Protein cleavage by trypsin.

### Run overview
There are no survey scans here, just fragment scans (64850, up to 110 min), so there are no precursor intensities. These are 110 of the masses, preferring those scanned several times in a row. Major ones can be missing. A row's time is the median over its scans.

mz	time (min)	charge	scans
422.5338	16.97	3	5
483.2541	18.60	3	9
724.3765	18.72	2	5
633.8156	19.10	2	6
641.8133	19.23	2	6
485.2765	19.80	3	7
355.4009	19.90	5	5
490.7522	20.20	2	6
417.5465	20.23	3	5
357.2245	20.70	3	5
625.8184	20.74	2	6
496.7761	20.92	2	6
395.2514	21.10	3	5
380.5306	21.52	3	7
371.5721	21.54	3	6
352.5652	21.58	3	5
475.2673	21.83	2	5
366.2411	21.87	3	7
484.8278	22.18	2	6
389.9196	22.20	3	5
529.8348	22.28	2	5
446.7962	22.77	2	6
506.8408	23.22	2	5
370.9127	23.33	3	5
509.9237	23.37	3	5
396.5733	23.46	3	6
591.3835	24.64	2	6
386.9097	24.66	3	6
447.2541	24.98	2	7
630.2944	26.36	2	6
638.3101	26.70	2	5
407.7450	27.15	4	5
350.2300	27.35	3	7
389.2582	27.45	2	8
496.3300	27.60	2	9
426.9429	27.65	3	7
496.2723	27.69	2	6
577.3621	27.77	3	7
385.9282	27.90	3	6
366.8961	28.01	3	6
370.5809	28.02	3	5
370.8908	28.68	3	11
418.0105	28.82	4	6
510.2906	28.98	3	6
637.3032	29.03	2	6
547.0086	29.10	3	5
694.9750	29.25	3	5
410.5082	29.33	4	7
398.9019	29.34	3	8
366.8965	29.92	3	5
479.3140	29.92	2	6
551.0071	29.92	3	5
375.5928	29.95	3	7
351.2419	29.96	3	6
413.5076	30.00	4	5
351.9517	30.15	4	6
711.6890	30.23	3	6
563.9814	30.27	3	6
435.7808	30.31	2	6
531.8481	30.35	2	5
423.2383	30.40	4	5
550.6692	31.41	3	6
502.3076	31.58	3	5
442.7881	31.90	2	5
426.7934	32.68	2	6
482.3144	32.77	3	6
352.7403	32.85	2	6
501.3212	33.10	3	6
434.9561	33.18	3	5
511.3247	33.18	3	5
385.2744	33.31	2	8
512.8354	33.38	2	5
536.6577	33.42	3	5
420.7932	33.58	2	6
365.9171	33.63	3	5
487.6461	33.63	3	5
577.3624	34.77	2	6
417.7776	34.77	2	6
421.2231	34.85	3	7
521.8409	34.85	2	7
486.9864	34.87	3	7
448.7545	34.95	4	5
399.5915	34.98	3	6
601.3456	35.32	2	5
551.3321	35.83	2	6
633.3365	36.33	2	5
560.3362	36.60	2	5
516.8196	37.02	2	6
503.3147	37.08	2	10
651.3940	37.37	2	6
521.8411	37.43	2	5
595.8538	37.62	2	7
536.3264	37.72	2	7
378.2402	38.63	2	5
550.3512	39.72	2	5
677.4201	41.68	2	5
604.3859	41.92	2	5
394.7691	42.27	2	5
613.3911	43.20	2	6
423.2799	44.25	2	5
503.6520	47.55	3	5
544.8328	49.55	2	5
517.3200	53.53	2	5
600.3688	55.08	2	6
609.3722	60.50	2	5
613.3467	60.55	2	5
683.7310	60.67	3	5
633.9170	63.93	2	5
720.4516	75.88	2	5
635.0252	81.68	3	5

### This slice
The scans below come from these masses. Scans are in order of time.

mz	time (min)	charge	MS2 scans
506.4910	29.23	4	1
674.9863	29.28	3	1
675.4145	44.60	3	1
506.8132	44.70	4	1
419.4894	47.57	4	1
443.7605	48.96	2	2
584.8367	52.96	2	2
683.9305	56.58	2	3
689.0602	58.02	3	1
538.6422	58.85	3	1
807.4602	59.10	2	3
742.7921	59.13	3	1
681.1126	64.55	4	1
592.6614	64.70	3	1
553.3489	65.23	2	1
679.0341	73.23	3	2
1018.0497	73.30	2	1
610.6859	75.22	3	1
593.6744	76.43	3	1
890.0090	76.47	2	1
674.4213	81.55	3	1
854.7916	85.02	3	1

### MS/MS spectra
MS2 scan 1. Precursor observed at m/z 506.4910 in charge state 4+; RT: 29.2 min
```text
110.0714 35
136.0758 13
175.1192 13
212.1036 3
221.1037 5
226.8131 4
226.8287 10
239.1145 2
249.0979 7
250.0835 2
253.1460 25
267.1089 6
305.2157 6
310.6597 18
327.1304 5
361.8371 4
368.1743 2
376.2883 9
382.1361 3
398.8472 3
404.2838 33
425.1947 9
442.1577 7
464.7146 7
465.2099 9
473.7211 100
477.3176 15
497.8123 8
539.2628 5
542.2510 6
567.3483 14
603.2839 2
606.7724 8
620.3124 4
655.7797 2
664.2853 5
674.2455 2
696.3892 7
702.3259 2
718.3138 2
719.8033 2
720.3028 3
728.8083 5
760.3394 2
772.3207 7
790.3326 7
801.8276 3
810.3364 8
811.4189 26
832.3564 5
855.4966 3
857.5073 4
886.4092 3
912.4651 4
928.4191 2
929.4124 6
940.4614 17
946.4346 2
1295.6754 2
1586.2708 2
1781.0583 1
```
Peptide candidates:
* [TMTpro]-VYEDEHPNDDSSRR - 99%
Assigned peaks: imm H at 110.0714 | imm Y at 136.0758 | y1 at 175.1192 | internal PN at 212.1036 | internal EH-CO at 239.1145 | internal EH-H2O at 249.0979 | y4^2 at 253.1460 | internal EH at 267.1089 | cleaved tag at 305.2157 | y5^2 at 310.6597 | internal PND at 327.1304 | y9^3 at 361.8371 | y6^2 at 368.1743 | a1 at 376.2883 | internal DEH at 382.1361 | b1 at 404.2838 | y7^2 at 425.1947 | internal PNDD at 442.1577 | y8-H2O^2 at 464.7146 | y8-NH3^2 at 465.2099 | y8^2 at 473.7211 | b6^2 at 539.2628 | y9^2 at 542.2510 | b2 at 567.3483 | y5-NH3 at 603.2839 | y10^2 at 606.7724 | y5 at 620.3124 | y11^2 at 664.2853 | b3 at 696.3892 | b9^2 at 702.3259 | y6-NH3 at 718.3138 | y12-H2O^2 at 719.8033 | y12-H2O^2 isotope at 720.3028 | y12^2 at 728.8083 | y13-NH3^2 at 801.8276 | y13^2 at 810.3364 | b4 at 811.4189 | y7-NH3 at 832.3564 | a5 at 912.4651 | y8-H2O at 928.4191 | y8-NH3 at 929.4124 | b5 at 940.4614 | y8 at 946.4346

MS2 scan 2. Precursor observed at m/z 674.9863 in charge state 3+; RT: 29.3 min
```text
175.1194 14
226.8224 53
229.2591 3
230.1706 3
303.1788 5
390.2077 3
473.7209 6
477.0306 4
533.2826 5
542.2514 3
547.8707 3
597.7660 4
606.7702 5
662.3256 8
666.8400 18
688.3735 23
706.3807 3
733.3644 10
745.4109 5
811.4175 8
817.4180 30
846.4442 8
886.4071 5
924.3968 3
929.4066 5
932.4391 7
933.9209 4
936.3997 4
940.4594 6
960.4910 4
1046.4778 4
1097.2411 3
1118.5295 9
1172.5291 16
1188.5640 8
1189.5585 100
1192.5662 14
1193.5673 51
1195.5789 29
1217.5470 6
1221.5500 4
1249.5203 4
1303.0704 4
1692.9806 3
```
Same neutral mass as scan 1, at another charge and at about the same time. Shared peaks include scan 1's b4, b5, y1, y8^2, y9^2 and y10^2.
Peptide candidates:
* [TMTpro]-VYEDEHPNDDSSRR - 90%
Assigned peaks: y1 at 175.1194 | y8^2 at 473.7209 | y9^2 at 542.2514 | y10-H2O^2 at 597.7660 | y10^2 at 606.7702 | b4 at 811.4175 | y8-NH3 at 929.4066 | b5 at 940.4594
Likely interfering peptide: [TMTpro]-NDEALNSQR/2 at m/z 675.85, with y2 at 303.1788 | y3 at 390.2077 | y6 at 688.3735 | y7 at 817.4180 | y8 at 932.4391

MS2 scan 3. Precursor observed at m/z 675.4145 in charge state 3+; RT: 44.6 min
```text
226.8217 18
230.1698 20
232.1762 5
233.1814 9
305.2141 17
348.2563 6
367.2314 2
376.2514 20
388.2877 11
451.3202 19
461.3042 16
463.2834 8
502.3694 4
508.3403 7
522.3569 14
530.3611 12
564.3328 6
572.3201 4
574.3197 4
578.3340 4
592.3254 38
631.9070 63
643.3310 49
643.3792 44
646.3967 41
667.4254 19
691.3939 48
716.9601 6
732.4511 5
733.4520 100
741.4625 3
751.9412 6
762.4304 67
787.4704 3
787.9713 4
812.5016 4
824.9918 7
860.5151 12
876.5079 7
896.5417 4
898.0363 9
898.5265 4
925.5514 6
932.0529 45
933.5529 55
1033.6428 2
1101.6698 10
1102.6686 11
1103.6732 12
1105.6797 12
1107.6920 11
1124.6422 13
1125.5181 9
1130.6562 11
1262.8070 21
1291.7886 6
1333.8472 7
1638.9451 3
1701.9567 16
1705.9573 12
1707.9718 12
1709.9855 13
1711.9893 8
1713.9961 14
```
Peptide candidates:
* [TMTpro]-ASEVAPK[TMTpro]PNAK[TMTpro] - 99%
Assigned peaks: cleaved tag at 305.2141 | a1 at 348.2563 | y4^2 at 367.2314 | b1 at 376.2514 | y1 at 451.3202 | b2 at 463.2834 | internal PK[TMTpro]-CO at 502.3694 | y2 at 522.3569 | internal PK[TMTpro] at 530.3611 | a3 at 564.3328 | b3-H2O at 574.3197 | b3 at 592.3254 | y6^2 at 631.9070 | b7^2 at 646.3967 | y7^2 at 667.4254 | b4 at 691.3939 | y8^2 at 716.9601 | y4 at 733.4520 | internal PK[TMTpro]PN at 741.4625 | b9^2 at 751.9412 | b5 at 762.4304 | b10^2 at 787.4704 | b10^2 isotope at 787.9713 | y10^2 at 824.9918 | y6 at 1262.8070 | b7 at 1291.7886 | y7 at 1333.8472

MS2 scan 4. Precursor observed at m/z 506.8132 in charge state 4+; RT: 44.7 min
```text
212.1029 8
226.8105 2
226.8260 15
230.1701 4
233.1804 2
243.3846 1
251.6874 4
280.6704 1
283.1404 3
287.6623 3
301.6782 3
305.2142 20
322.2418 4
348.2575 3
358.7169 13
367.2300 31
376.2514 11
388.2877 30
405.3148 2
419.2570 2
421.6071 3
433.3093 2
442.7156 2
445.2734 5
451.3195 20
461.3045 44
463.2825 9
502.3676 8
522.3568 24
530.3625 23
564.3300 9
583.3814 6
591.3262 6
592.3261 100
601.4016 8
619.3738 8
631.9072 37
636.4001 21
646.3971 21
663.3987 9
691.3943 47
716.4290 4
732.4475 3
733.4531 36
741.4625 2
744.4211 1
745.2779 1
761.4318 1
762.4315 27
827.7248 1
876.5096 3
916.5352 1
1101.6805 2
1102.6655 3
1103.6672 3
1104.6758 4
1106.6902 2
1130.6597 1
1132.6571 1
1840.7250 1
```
The same neutral mass as scan 3, in a different charge state and at about the same time. Recurring here: that scan's b4, b5, b7^2, y1, y2, y4, y4^2 and y6^2.
Peptide candidates:
* [TMTpro]-ASEVAPK[TMTpro]PNAK[TMTpro] - 99%
Assigned peaks: internal PN at 212.1029 | internal PNA at 283.1404 | cleaved tag at 305.2142 | a1 at 348.2575 | y4-NH3^2 at 358.7169 | y4^2 at 367.2300 | b1 at 376.2514 | y6^3 at 421.6071 | y1-H2O at 433.3093 | b2-H2O at 445.2734 | y1 at 451.3195 | b2 at 463.2825 | internal PK[TMTpro]-CO at 502.3676 | y2 at 522.3568 | internal PK[TMTpro] at 530.3625 | a3 at 564.3300 | y5^2 at 583.3814 | b3 at 592.3261 | internal APK[TMTpro] at 601.4016 | y3-NH3 at 619.3738 | y6^2 at 631.9072 | y3 at 636.4001 | b7^2 at 646.3971 | a4 at 663.3987 | b4 at 691.3943 | y4-NH3 at 716.4290 | y4 at 733.4531 | internal PK[TMTpro]PN at 741.4625 | b5-H2O at 744.4211 | b5 at 762.4315

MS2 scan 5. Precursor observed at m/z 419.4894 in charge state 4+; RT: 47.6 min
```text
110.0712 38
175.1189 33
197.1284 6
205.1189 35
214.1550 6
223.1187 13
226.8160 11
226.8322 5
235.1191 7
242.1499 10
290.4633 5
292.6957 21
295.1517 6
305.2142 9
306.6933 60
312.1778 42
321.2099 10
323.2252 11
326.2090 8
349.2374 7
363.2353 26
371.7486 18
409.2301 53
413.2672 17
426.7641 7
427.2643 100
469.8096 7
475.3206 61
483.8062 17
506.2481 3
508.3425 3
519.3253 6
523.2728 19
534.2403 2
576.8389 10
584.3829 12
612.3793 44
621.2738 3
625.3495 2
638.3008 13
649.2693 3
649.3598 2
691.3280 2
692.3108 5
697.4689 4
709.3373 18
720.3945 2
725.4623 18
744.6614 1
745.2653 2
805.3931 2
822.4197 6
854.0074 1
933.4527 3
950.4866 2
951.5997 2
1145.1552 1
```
Peptide candidates:
* [TMTpro]-IGHLQIADNPHR - 99%
Assigned peaks: imm H at 110.0712 | y1 at 175.1189 | y3^2 at 205.1189 | internal LQ-CO at 214.1550 | internal PH at 235.1191 | internal LQ at 242.1499 | y2-NH3 at 295.1517 | cleaved tag at 305.2142 | b3^2 at 306.6933 | y2 at 312.1778 | b4^2 at 363.2353 | y3 at 409.2301 | b5^2 at 427.2643 | b2 at 475.3206 | b6^2 at 483.8062 | y4-NH3 at 506.2481 | b7^2 at 519.3253 | y4 at 523.2728 | b8^2 at 576.8389 | a3 at 584.3829 | b3 at 612.3793 | y5-NH3 at 621.2738 | b9-NH3^2 at 625.3495 | y5 at 638.3008 | y6-H2O at 691.3280 | y6-NH3 at 692.3108 | a4 at 697.4689 | y6 at 709.3373 | b4 at 725.4623 | y7-NH3 at 805.3931 | y7 at 822.4197 | y8-NH3 at 933.4527 | y8 at 950.4866

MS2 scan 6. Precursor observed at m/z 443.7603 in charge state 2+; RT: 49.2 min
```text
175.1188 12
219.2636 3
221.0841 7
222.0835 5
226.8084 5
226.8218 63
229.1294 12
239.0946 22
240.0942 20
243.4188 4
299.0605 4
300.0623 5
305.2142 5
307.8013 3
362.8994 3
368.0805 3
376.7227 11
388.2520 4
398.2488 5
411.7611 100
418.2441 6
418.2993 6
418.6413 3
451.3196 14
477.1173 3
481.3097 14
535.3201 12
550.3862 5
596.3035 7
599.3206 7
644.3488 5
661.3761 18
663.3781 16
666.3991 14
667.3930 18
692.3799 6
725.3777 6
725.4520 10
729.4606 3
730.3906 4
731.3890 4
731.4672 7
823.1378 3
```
Peptide candidates: no peptide assigned

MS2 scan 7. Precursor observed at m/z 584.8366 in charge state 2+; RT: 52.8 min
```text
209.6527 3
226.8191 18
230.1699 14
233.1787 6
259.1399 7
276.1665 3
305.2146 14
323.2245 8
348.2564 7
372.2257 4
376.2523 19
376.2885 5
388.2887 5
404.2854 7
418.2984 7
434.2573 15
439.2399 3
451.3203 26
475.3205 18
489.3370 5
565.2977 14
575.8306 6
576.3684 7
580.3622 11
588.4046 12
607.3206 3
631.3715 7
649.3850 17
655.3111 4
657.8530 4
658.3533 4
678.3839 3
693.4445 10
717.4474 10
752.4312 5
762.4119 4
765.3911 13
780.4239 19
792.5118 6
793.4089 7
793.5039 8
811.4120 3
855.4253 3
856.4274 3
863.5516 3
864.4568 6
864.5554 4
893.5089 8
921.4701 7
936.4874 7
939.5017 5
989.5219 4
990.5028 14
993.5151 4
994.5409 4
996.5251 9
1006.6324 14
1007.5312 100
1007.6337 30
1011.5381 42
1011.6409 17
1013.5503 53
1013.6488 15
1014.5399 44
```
Peptide candidates:
* [TMTpro]-VGTSMLTR - 90%
Assigned peaks: y2-NH3 at 259.1399 | y2 at 276.1665 | cleaved tag at 305.2146 | y3-NH3 at 372.2257 | a1 at 376.2885 | b1 at 404.2854 | parent-H2O^2 at 575.8306 | y5 at 607.3206 | b4-H2O at 631.3715 | b4 at 649.3850 | a5 at 752.4312 | b5-H2O at 762.4119 | y7 at 765.3911 | b5 at 780.4239 | b6 at 893.5089

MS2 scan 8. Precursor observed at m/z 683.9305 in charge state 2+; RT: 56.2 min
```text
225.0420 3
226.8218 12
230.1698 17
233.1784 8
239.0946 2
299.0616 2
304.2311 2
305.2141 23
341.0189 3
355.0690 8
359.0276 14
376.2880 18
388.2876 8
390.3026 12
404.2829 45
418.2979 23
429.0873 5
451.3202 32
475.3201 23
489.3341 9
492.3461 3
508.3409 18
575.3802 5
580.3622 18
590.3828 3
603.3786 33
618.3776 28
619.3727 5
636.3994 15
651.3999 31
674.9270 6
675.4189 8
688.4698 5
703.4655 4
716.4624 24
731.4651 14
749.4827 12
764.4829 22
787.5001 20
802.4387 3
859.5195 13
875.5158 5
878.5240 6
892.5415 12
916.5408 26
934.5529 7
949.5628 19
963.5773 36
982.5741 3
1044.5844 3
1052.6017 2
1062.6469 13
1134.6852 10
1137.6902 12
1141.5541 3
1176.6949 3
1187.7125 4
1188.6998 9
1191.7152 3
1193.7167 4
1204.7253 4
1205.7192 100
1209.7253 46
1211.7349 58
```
Peptide candidates:
* [TMTpro]-VAQLAEK[TMTpro] - 90%
Assigned peaks: cleaved tag at 305.2141 | a1 at 376.2880 | b1 at 404.2829 | y1 at 451.3202 | b2 at 475.3201 | a3 at 575.3802 | y2 at 580.3622 | b3 at 603.3786 | y3 at 651.3999 | parent-H2O^2 at 674.9270 | parent-NH3^2 at 675.4189 | a4 at 688.4698 | b4 at 716.4624 | y4 at 764.4829 | b5 at 787.5001 | y5-NH3 at 875.5158 | y5 at 892.5415 | b6 at 916.5408 | y6 at 963.5773

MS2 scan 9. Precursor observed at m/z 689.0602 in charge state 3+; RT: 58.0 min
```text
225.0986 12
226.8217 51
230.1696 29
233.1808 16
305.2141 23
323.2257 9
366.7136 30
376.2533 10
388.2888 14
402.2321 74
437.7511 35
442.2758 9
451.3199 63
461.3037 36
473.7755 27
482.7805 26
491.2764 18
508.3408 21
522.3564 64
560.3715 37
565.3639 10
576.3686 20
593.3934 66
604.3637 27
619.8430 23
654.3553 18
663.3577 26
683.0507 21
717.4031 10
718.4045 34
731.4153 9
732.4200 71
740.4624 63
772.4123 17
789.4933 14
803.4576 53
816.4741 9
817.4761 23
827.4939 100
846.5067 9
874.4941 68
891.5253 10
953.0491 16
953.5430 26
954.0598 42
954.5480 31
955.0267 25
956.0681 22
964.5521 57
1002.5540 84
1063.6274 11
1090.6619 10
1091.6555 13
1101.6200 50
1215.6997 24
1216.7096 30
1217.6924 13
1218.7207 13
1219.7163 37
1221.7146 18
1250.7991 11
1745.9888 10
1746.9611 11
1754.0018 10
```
Peptide candidates:
* [TMTpro]-GVVGDAAQVHSFAAK[TMTpro] - 99%
Assigned peaks: internal HS at 225.0986 | cleaved tag at 305.2141 | y1 at 451.3199 | b2 at 461.3037 | y6-H2O^2 at 473.7755 | y6^2 at 482.7805 | y2 at 522.3564 | b3 at 560.3715 | y3-NH3 at 576.3686 | y3 at 593.3934 | b10^2 at 619.8430 | b11-H2O^2 at 654.3553 | b11^2 at 663.3577 | parent-H2O^3 at 683.0507 | b5 at 732.4200 | y4 at 740.4624 | b13^2 at 772.4123 | b6 at 803.4576 | y5 at 827.4939 | b7 at 874.4941 | y6 at 964.5521 | b8 at 1002.5540 | y7 at 1063.6274 | b9 at 1101.6200

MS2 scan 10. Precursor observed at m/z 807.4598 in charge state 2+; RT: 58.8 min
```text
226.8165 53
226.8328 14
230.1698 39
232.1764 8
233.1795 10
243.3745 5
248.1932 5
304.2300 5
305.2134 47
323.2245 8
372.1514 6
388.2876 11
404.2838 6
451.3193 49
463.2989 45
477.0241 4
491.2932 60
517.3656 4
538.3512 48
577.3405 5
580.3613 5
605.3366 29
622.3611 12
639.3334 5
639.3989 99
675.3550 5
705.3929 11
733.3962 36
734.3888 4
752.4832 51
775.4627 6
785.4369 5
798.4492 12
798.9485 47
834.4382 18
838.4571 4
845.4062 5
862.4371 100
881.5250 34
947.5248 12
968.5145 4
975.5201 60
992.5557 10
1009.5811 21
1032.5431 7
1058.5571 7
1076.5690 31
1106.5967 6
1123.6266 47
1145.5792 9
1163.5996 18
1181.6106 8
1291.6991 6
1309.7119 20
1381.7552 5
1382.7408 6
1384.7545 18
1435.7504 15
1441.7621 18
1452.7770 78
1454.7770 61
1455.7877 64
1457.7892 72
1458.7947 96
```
Peptide candidates:
* [TMTpro]-WNQEITSK[TMTpro] - 99%
Assigned peaks: cleaved tag at 305.2134 | internal NQE at 372.1514 | y1 at 451.3193 | a1 at 463.2989 | b1 at 491.2932 | y2 at 538.3512 | a2 at 577.3405 | b2 at 605.3366 | y3 at 639.3989 | a3 at 705.3929 | b3 at 733.3962 | y4 at 752.4832 | parent-H2O^2 at 798.4492 | parent-NH3^2 at 798.9485 | a4 at 834.4382 | b4-NH3 at 845.4062 | b4 at 862.4371 | y5 at 881.5250 | a5 at 947.5248 | b5 at 975.5201 | y6-NH3 at 992.5557 | y6 at 1009.5811 | b6-H2O at 1058.5571 | b6 at 1076.5690 | y7-NH3 at 1106.5967 | y7 at 1123.6266 | b7-H2O at 1145.5792 | b7 at 1163.5996

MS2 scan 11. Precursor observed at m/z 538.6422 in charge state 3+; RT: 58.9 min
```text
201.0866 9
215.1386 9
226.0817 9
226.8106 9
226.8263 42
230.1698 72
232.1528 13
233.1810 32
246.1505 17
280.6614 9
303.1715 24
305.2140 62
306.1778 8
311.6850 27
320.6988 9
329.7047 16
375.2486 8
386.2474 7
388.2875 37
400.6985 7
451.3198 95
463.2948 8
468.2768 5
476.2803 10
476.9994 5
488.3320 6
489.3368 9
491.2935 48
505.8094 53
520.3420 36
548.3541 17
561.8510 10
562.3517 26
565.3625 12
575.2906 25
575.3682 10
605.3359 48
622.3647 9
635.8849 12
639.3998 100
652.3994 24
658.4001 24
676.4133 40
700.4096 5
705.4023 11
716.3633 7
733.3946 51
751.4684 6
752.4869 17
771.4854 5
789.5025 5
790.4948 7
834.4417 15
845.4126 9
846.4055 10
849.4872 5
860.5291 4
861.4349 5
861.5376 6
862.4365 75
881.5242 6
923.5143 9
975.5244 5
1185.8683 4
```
The same neutral mass as scan 10, in a different charge state and at about the same time. Shared peaks include that scan's b2, b3, b4, b5, y1, y3, y4 and y5.
Peptide candidates:
* [TMTpro]-WNQEITSK[TMTpro] - 99%
Assigned peaks: internal IT at 215.1386 | cleaved tag at 305.2140 | y1 at 451.3198 | a1 at 463.2948 | b1 at 491.2935 | y2-H2O at 520.3420 | b2 at 605.3359 | y3 at 639.3998 | a3 at 705.4023 | b3-NH3 at 716.3633 | b3 at 733.3946 | y4 at 752.4869 | a4 at 834.4417 | b4-NH3 at 845.4126 | b4 at 862.4365 | y5 at 881.5242 | b5 at 975.5244

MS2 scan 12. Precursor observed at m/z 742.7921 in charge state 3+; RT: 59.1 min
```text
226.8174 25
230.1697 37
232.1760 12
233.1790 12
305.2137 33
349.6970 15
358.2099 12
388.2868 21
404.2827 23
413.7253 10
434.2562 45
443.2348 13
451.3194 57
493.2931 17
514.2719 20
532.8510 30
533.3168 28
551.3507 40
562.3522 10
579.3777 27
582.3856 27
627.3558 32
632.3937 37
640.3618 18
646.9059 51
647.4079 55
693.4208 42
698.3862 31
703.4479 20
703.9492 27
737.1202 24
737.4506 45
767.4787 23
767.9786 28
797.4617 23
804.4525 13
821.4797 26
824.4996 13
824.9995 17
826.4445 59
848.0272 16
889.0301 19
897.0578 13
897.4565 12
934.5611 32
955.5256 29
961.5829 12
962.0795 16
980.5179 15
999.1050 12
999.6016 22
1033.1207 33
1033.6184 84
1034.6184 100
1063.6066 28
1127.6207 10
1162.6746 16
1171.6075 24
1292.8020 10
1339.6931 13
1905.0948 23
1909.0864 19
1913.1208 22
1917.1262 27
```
Peptide candidates:
* [TMTpro]-EVVK[TMTpro]VELQNQK[TMTpro] - 99%
Assigned peaks: cleaved tag at 305.2137 | b1 at 434.2562 | y1 at 451.3194 | b4^2 at 532.8510 | y2-NH3 at 562.3522 | y2 at 579.3777 | b5^2 at 582.3856 | b3 at 632.3937 | b6^2 at 646.9059 | b6^2 isotope at 647.4079 | y3 at 693.4208 | b7^2 at 703.4479 | b7^2 isotope at 703.9492 | parent-NH3^3 at 737.1202 | parent-NH3^3 isotope at 737.4506 | b8^2 at 767.4787 | b8^2 isotope at 767.9786 | y4-NH3 at 804.4525 | y4 at 821.4797 | b9^2 at 824.4996 | b9^2 isotope at 824.9995 | y10^2 at 897.0578 | y5 at 934.5611 | y6 at 1063.6066 | y7 at 1162.6746 | b6 at 1292.8020

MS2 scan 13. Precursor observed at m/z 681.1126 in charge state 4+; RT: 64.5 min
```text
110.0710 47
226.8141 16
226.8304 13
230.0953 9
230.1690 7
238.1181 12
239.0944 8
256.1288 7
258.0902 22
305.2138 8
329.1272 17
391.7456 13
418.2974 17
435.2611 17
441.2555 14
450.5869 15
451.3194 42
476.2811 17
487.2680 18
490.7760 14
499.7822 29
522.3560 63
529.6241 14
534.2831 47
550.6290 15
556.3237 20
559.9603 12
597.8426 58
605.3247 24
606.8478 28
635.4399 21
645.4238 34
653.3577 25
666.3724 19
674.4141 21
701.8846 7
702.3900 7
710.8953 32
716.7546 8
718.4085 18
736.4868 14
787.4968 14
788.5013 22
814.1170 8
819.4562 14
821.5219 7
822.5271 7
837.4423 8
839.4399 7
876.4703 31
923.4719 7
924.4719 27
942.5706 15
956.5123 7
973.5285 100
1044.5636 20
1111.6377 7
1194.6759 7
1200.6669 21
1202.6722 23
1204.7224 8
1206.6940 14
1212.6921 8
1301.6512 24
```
Peptide candidates:
* [TMTpro]-LLNHSELTHAPC[Carbamidomethyl]APGTLETLSR - 99%
Assigned peaks: imm H at 110.0710 | internal PC[Carbamidomethyl]-CO at 230.0953 | internal PGT-H2O at 238.1181 | internal PGT at 256.1288 | internal PC[Carbamidomethyl] at 258.0902 | cleaved tag at 305.2138 | internal APC[Carbamidomethyl] at 329.1272 | b4^2 at 391.7456 | b1 at 418.2974 | b5^2 at 435.2611 | b9^3 at 450.5869 | y4 at 476.2811 | y9^2 at 487.2680 | b6-H2O^2 at 490.7760 | b6^2 at 499.7822 | b7^2 at 556.3237 | b12^3 at 559.9603 | b8-H2O^2 at 597.8426 | y5 at 605.3247 | b8^2 at 606.8478 | b3 at 645.4238 | b9-H2O^2 at 666.3724 | b10-H2O^2 at 701.8846 | b10-H2O^2 isotope at 702.3900 | b10^2 at 710.8953 | y6 at 718.4085 | y7 at 819.4562 | b12^2 at 839.4399 | y8 at 876.4703 | y9 at 973.5285 | y10 at 1044.5636 | b7 at 1111.6377 | b8-H2O at 1194.6759 | b8 at 1212.6921 | y12 at 1301.6512
Likely interfering peptide: [TMTpro]-GFEQASPSTVTLAK[TMTpro]/3 at m/z 682.06, with y1 at 451.3194 | y2 at 522.3560 | y3 at 635.4399 | y4 at 736.4868 | b5 at 837.4423 | b6 at 924.4719

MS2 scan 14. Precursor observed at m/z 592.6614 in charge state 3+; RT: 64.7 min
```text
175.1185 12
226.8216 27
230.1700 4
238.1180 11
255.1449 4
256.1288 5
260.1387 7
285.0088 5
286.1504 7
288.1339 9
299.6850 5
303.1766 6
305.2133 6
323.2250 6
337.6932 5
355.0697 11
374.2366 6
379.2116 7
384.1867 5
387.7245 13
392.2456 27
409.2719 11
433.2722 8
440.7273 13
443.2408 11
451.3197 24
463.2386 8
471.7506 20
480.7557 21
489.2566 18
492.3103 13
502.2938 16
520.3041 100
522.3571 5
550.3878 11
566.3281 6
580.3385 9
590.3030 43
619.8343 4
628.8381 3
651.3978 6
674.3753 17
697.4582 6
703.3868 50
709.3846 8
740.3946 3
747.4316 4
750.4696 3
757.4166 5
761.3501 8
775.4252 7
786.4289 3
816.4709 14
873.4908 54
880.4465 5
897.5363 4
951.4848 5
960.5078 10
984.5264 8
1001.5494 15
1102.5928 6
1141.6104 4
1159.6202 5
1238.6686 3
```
Peptide candidates:
* [TMTpro]-SQPGTQGLLTWQR - 99%
Assigned peaks: y1 at 175.1185 | internal PGT-H2O at 238.1180 | internal PGT at 256.1288 | internal TW-CO at 260.1387 | y2-NH3 at 286.1504 | internal TW at 288.1339 | y2 at 303.1766 | cleaved tag at 305.2133 | internal QPGT at 384.1867 | b1 at 392.2456 | y3 at 489.2566 | a2 at 492.3103 | b2-H2O at 502.2938 | b2 at 520.3041 | y4 at 590.3030 | y11-H2O^2 at 619.8343 | y11^2 at 628.8381 | b4 at 674.3753 | y5 at 703.3868 | a5 at 747.4316 | b5-H2O at 757.4166 | b5 at 775.4252 | y6 at 816.4709 | y7 at 873.4908 | b7 at 960.5078 | y8-NH3 at 984.5264 | y8 at 1001.5494 | y9 at 1102.5928 | y10-H2O at 1141.6104 | y10 at 1159.6202 | y11-H2O at 1238.6686
Likely interfering peptide: [TMTpro]-AGFENGAQFVK[TMTpro]/3 at m/z 592.67, with b2 at 433.2722 | y1 at 451.3197 | y2 at 550.3878 | b3 at 580.3385 | y3 at 697.4582 | b4 at 709.3846 | b6 at 880.4465 | b7 at 951.4848

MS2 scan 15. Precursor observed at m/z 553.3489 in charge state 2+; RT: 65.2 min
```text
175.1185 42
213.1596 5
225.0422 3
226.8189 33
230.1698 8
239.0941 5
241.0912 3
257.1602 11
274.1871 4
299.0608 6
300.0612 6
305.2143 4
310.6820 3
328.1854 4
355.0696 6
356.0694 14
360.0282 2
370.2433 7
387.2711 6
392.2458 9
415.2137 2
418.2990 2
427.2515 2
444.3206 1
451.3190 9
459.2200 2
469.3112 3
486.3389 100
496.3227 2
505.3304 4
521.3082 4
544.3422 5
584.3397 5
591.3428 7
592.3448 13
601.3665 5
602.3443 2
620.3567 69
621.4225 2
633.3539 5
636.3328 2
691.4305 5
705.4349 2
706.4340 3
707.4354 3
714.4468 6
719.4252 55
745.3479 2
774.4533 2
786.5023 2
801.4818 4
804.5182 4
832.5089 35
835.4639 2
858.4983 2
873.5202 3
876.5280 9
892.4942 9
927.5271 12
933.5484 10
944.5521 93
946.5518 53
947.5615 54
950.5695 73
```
Peptide candidates:
* [TMTpro]-SLDVLVR - 99%
Assigned peaks: y1 at 175.1185 | internal VL at 213.1596 | y2-NH3 at 257.1602 | y2 at 274.1871 | cleaved tag at 305.2143 | internal LDV at 328.1854 | y3-NH3 at 370.2433 | y3 at 387.2711 | b1 at 392.2458 | internal DVLV at 427.2515 | y4-NH3 at 469.3112 | y4 at 486.3389 | b2 at 505.3304 | parent-H2O^2 at 544.3422 | y5-NH3 at 584.3397 | y5 at 601.3665 | b3-H2O at 602.3443 | b3 at 620.3567 | a4 at 691.4305 | y6 at 714.4468 | b4 at 719.4252 | a5 at 804.5182 | b5 at 832.5089

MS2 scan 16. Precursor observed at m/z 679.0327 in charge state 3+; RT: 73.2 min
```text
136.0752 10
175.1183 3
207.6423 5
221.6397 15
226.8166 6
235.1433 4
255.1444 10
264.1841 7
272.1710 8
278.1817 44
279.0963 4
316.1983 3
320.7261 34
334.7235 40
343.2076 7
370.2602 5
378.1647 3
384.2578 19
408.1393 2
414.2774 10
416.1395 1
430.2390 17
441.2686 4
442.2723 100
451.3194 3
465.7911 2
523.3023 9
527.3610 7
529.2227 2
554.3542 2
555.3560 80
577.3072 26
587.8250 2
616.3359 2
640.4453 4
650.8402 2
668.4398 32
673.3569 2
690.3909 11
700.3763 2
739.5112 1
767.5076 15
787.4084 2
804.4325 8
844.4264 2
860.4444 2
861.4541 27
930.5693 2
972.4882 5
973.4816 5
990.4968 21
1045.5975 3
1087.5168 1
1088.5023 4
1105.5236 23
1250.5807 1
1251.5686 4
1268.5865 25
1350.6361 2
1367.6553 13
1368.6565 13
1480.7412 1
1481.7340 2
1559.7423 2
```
Peptide candidates:
* [TMTpro]-HLIVYDEGNLFSAPR - 99%
Assigned peaks: imm Y at 136.0752 | y1 at 175.1183 | b1^2 at 221.6397 | y2-NH3 at 255.1444 | y2 at 272.1710 | b2^2 at 278.1817 | internal YD at 279.0963 | b3^2 at 334.7235 | y3 at 343.2076 | internal VYD at 378.1647 | b4^2 at 384.2578 | internal YDE at 408.1393 | a1 at 414.2774 | internal DEGN at 416.1395 | y4 at 430.2390 | b1 at 442.2723 | b5^2 at 465.7911 | b6^2 at 523.3023 | a2 at 527.3610 | b2 at 555.3560 | y5 at 577.3072 | b7^2 at 587.8250 | b8^2 at 616.3359 | a3 at 640.4453 | b3 at 668.4398 | b9^2 at 673.3569 | y6 at 690.3909 | a4 at 739.5112 | b4 at 767.5076 | y7-NH3 at 787.4084 | y7 at 804.4325 | y8-NH3 at 844.4264 | y8 at 861.4541 | b5 at 930.5693 | y9-H2O at 972.4882 | y9 at 990.4968 | b6 at 1045.5975 | y10-H2O at 1087.5168 | y10-NH3 at 1088.5023 | y10 at 1105.5236 | y11-H2O at 1250.5807 | y11-NH3 at 1251.5686 | y11 at 1268.5865 | y12-NH3 at 1350.6361 | y12 at 1367.6553 | y12 isotope at 1368.6565 | y13 at 1480.7412 | y13 isotope at 1481.7340

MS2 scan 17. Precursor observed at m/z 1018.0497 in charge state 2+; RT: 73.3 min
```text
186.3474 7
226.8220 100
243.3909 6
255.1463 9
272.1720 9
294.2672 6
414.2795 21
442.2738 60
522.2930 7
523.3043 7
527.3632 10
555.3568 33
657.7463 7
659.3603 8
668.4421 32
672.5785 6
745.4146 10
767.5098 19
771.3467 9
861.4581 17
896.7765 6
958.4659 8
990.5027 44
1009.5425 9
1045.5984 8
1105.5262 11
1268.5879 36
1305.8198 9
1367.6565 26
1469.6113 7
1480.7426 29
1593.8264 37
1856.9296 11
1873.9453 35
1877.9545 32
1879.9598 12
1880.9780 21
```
Same neutral mass as scan 16, at another charge and at about the same time. Recurring here: that scan's b6, y2, y8, y9, y10, y11, y12 and y13.
Peptide candidates:
* [TMTpro]-HLIVYDEGNLFSAPR - 99%
Assigned peaks: y2-NH3 at 255.1463 | y2 at 272.1720 | a1 at 414.2795 | b1 at 442.2738 | a2 at 527.3632 | b2 at 555.3568 | b3 at 668.4421 | b4 at 767.5098 | y8 at 861.4581 | y9 at 990.5027 | parent-NH3^2 at 1009.5425 | b6 at 1045.5984 | y10 at 1105.5262 | y11 at 1268.5879 | y12 at 1367.6565 | y13 at 1480.7426 | y14 at 1593.8264

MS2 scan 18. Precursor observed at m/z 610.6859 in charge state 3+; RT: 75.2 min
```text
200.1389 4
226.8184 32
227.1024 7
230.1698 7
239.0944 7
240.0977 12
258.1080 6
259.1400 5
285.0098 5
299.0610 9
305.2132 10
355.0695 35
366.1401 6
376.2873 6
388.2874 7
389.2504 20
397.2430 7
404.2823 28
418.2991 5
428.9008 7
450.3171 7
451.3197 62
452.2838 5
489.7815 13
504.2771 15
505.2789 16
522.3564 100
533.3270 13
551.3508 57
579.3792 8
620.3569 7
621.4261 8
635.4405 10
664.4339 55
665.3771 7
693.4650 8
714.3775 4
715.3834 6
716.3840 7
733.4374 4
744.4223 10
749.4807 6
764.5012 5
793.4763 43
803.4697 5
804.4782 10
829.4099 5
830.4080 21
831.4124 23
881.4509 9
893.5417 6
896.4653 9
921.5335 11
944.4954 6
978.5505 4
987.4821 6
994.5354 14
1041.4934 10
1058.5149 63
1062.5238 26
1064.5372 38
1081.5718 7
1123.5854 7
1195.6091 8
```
Peptide candidates:
* [TMTpro]-VFIEQGCNIAK[TMTpro] - 99%
Assigned peaks: internal EQ-H2O at 240.0977 | internal EQ at 258.1080 | cleaved tag at 305.2132 | a1 at 376.2873 | b1 at 404.2823 | y1 at 451.3197 | y2 at 522.3564 | b2 at 551.3508 | y3 at 635.4405 | b3 at 664.4339 | y4 at 749.4807 | b4 at 793.4763 | a5 at 893.5417 | b5 at 921.5335 | b6 at 978.5505 | b7-NH3 at 1064.5372 | b7 at 1081.5718 | b8 at 1195.6091

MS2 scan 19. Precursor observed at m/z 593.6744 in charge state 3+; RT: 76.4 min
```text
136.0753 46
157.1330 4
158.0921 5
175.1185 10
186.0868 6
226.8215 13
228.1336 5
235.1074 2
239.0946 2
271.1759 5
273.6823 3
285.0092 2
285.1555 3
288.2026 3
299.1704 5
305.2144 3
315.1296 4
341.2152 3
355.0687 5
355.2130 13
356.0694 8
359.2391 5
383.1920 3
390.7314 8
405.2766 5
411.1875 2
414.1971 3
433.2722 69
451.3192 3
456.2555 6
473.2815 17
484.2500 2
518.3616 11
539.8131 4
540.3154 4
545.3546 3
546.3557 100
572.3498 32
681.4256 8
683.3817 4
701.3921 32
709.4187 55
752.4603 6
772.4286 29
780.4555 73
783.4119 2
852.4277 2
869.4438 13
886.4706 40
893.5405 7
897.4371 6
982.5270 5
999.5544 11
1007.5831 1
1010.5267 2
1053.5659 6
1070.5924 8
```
Peptide candidates:
* [TMTpro]-QIYALNAEVNALR - 99%
Assigned peaks: imm Y at 136.0753 | y1-NH3 at 158.0921 | y1 at 175.1185 | internal NA at 186.0868 | internal LN at 228.1336 | internal YA at 235.1074 | y2-NH3 at 271.1759 | internal VNA at 285.1555 | y2 at 288.2026 | internal ALN at 299.1704 | cleaved tag at 305.2144 | internal NAE at 315.1296 | y3 at 359.2391 | a1 at 405.2766 | internal NAEV at 414.1971 | b1 at 433.2722 | y4-NH3 at 456.2555 | y4 at 473.2815 | a2 at 518.3616 | b2 at 546.3557 | y5 at 572.3498 | a3 at 681.4256 | y6-H2O at 683.3817 | y6 at 701.3921 | b3 at 709.4187 | a4 at 752.4603 | y7 at 772.4286 | b4 at 780.4555 | y8-NH3 at 869.4438 | y8 at 886.4706 | b5 at 893.5405 | y9-NH3 at 982.5270 | y9 at 999.5544 | b6 at 1007.5831 | y10-NH3 at 1053.5659 | y10 at 1070.5924

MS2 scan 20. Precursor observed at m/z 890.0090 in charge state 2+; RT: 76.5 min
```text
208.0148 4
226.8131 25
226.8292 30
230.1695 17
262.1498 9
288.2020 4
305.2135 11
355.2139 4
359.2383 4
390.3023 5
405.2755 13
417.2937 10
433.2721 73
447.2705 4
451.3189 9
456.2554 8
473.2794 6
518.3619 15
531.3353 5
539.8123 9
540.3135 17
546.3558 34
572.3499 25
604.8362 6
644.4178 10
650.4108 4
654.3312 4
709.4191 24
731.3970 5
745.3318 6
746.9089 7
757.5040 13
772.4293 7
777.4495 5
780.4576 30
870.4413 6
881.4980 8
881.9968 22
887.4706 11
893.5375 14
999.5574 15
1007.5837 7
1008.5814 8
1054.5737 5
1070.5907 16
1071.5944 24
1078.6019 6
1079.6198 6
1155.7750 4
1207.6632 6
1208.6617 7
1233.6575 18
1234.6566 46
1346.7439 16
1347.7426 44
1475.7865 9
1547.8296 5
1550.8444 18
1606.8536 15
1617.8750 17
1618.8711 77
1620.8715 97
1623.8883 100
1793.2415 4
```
The same neutral mass as scan 19, in a different charge state and at about the same time. The peaks in common include that scan's b6, y2, y3, y4, y5, y7, y9 and y10.
Peptide candidates:
* [TMTpro]-QIYALNAEVNALR - 99%
Assigned peaks: y2 at 288.2020 | cleaved tag at 305.2135 | y3 at 359.2383 | a1 at 405.2755 | b1 at 433.2721 | y4-NH3 at 456.2554 | y4 at 473.2794 | a2 at 518.3619 | b2 at 546.3558 | y5 at 572.3499 | b3 at 709.4191 | y7 at 772.4293 | b4 at 780.4576 | parent-NH3^2 at 881.4980 | b5 at 893.5375 | y9 at 999.5574 | b6 at 1007.5837 | b6 isotope at 1008.5814 | y10 at 1070.5907 | b8 at 1207.6632 | b8 isotope at 1208.6617 | y11 at 1233.6575 | y12 at 1346.7439

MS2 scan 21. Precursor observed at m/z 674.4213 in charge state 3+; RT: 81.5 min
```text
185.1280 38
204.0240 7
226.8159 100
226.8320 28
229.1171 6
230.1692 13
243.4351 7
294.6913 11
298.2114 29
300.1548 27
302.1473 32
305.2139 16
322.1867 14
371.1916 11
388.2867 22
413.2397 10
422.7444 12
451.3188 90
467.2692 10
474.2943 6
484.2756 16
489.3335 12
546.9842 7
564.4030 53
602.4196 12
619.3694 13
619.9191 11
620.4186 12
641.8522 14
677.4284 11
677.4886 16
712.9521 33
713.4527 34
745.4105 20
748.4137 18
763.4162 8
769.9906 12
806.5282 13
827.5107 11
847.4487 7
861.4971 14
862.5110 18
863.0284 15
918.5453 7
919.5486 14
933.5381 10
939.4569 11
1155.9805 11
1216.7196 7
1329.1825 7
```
Peptide candidates:
* ALLADIADK[TMTpro]ELLK[TMTpro] - 99%
Assigned peaks: b2 at 185.1280 | b3 at 298.2114 | internal LAD at 300.1548 | cleaved tag at 305.2139 | internal ADIA at 371.1916 | internal LLAD at 413.2397 | y1 at 451.3188 | b5 at 484.2756 | y2 at 564.4030 | internal ADK[TMTpro] at 619.3694 | y5^2 at 619.9191 | y5^2 isotope at 620.4186 | y6^2 at 677.4284 | y3 at 677.4886 | y7^2 at 712.9521 | y7^2 isotope at 713.4527 | internal ADK[TMTpro]E at 748.4137 | y4 at 806.5282

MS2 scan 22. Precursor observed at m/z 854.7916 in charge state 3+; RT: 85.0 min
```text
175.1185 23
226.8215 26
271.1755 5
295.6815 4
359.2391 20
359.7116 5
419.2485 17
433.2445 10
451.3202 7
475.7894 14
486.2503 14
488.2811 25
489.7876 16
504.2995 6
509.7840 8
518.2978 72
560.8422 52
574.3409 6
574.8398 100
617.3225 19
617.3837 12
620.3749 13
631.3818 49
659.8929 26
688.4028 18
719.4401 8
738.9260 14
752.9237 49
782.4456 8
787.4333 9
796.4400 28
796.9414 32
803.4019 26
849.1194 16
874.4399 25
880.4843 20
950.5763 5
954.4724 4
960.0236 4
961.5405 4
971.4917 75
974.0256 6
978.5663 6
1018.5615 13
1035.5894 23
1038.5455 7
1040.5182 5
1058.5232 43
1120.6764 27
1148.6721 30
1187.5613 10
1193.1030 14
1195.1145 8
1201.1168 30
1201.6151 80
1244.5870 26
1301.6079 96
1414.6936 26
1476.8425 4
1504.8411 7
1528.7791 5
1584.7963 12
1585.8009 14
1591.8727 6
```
Peptide candidates:
* [TMTpro]-REQFLGLIGGESPAWEEALR - 99%
Assigned peaks: y1 at 175.1185 | y2-NH3 at 271.1755 | b2^2 at 295.6815 | y3 at 359.2391 | b3^2 at 359.7116 | b4^2 at 433.2445 | y8^2 at 486.2503 | y4 at 488.2811 | b5^2 at 489.7876 | b6-NH3^2 at 509.7840 | b6^2 at 518.2978 | b7^2 at 574.8398 | y5 at 617.3225 | b8^2 at 631.3818 | b9^2 at 659.8929 | b10^2 at 688.4028 | b11^2 at 752.9237 | b12-H2O^2 at 787.4333 | b12^2 at 796.4400 | b12^2 isotope at 796.9414 | y6 at 803.4019 | parent-NH3^3 at 849.1194 | y7 at 874.4399 | b14^2 at 880.4843 | a5 at 950.5763 | y8-NH3 at 954.4724 | b5-NH3 at 961.5405 | y8 at 971.4917 | b5 at 978.5663 | b6-NH3 at 1018.5615 | b6 at 1035.5894 | y9-H2O at 1040.5182 | y9 at 1058.5232 | a7 at 1120.6764 | b7 at 1148.6721 | y10 at 1187.5613 | y11 at 1244.5870 | y12 at 1301.6079 | y13 at 1414.6936 | a11 at 1476.8425 | b11 at 1504.8411 | y15 at 1584.7963 | y15 isotope at 1585.8009 | b12 at 1591.8727

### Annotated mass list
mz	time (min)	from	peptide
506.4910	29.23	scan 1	[TMTpro]-VYEDEHPNDDSSRR
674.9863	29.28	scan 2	[TMTpro]-VYEDEHPNDDSSRR
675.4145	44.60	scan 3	[TMTpro]-ASEVAPK[TMTpro]PNAK[TMTpro]
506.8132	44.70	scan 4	[TMTpro]-ASEVAPK[TMTpro]PNAK[TMTpro]
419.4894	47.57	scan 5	[TMTpro]-IGHLQIADNPHR
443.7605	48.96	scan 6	unlabelled
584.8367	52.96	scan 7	[TMTpro]-VGTSMLTR
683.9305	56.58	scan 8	[TMTpro]-VAQLAEK[TMTpro]
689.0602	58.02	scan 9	[TMTpro]-GVVGDAAQVHSFAAK[TMTpro]
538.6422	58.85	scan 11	[TMTpro]-WNQEITSK[TMTpro]
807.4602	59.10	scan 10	[TMTpro]-WNQEITSK[TMTpro]
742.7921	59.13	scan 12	[TMTpro]-EVVK[TMTpro]VELQNQK[TMTpro]
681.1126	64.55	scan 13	[TMTpro]-LLNHSELTHAPC[Carbamidomethyl]APGTLETLSR
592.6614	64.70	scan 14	[TMTpro]-SQPGTQGLLTWQR
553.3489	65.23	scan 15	[TMTpro]-SLDVLVR
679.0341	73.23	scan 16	[TMTpro]-HLIVYDEGNLFSAPR
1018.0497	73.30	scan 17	[TMTpro]-HLIVYDEGNLFSAPR
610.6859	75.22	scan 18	[TMTpro]-VFIEQGCNIAK[TMTpro]
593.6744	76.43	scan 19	[TMTpro]-QIYALNAEVNALR
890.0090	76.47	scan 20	[TMTpro]-QIYALNAEVNALR
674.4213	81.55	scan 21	ALLADIADK[TMTpro]ELLK[TMTpro]
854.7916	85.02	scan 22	[TMTpro]-REQFLGLIGGESPAWEEALR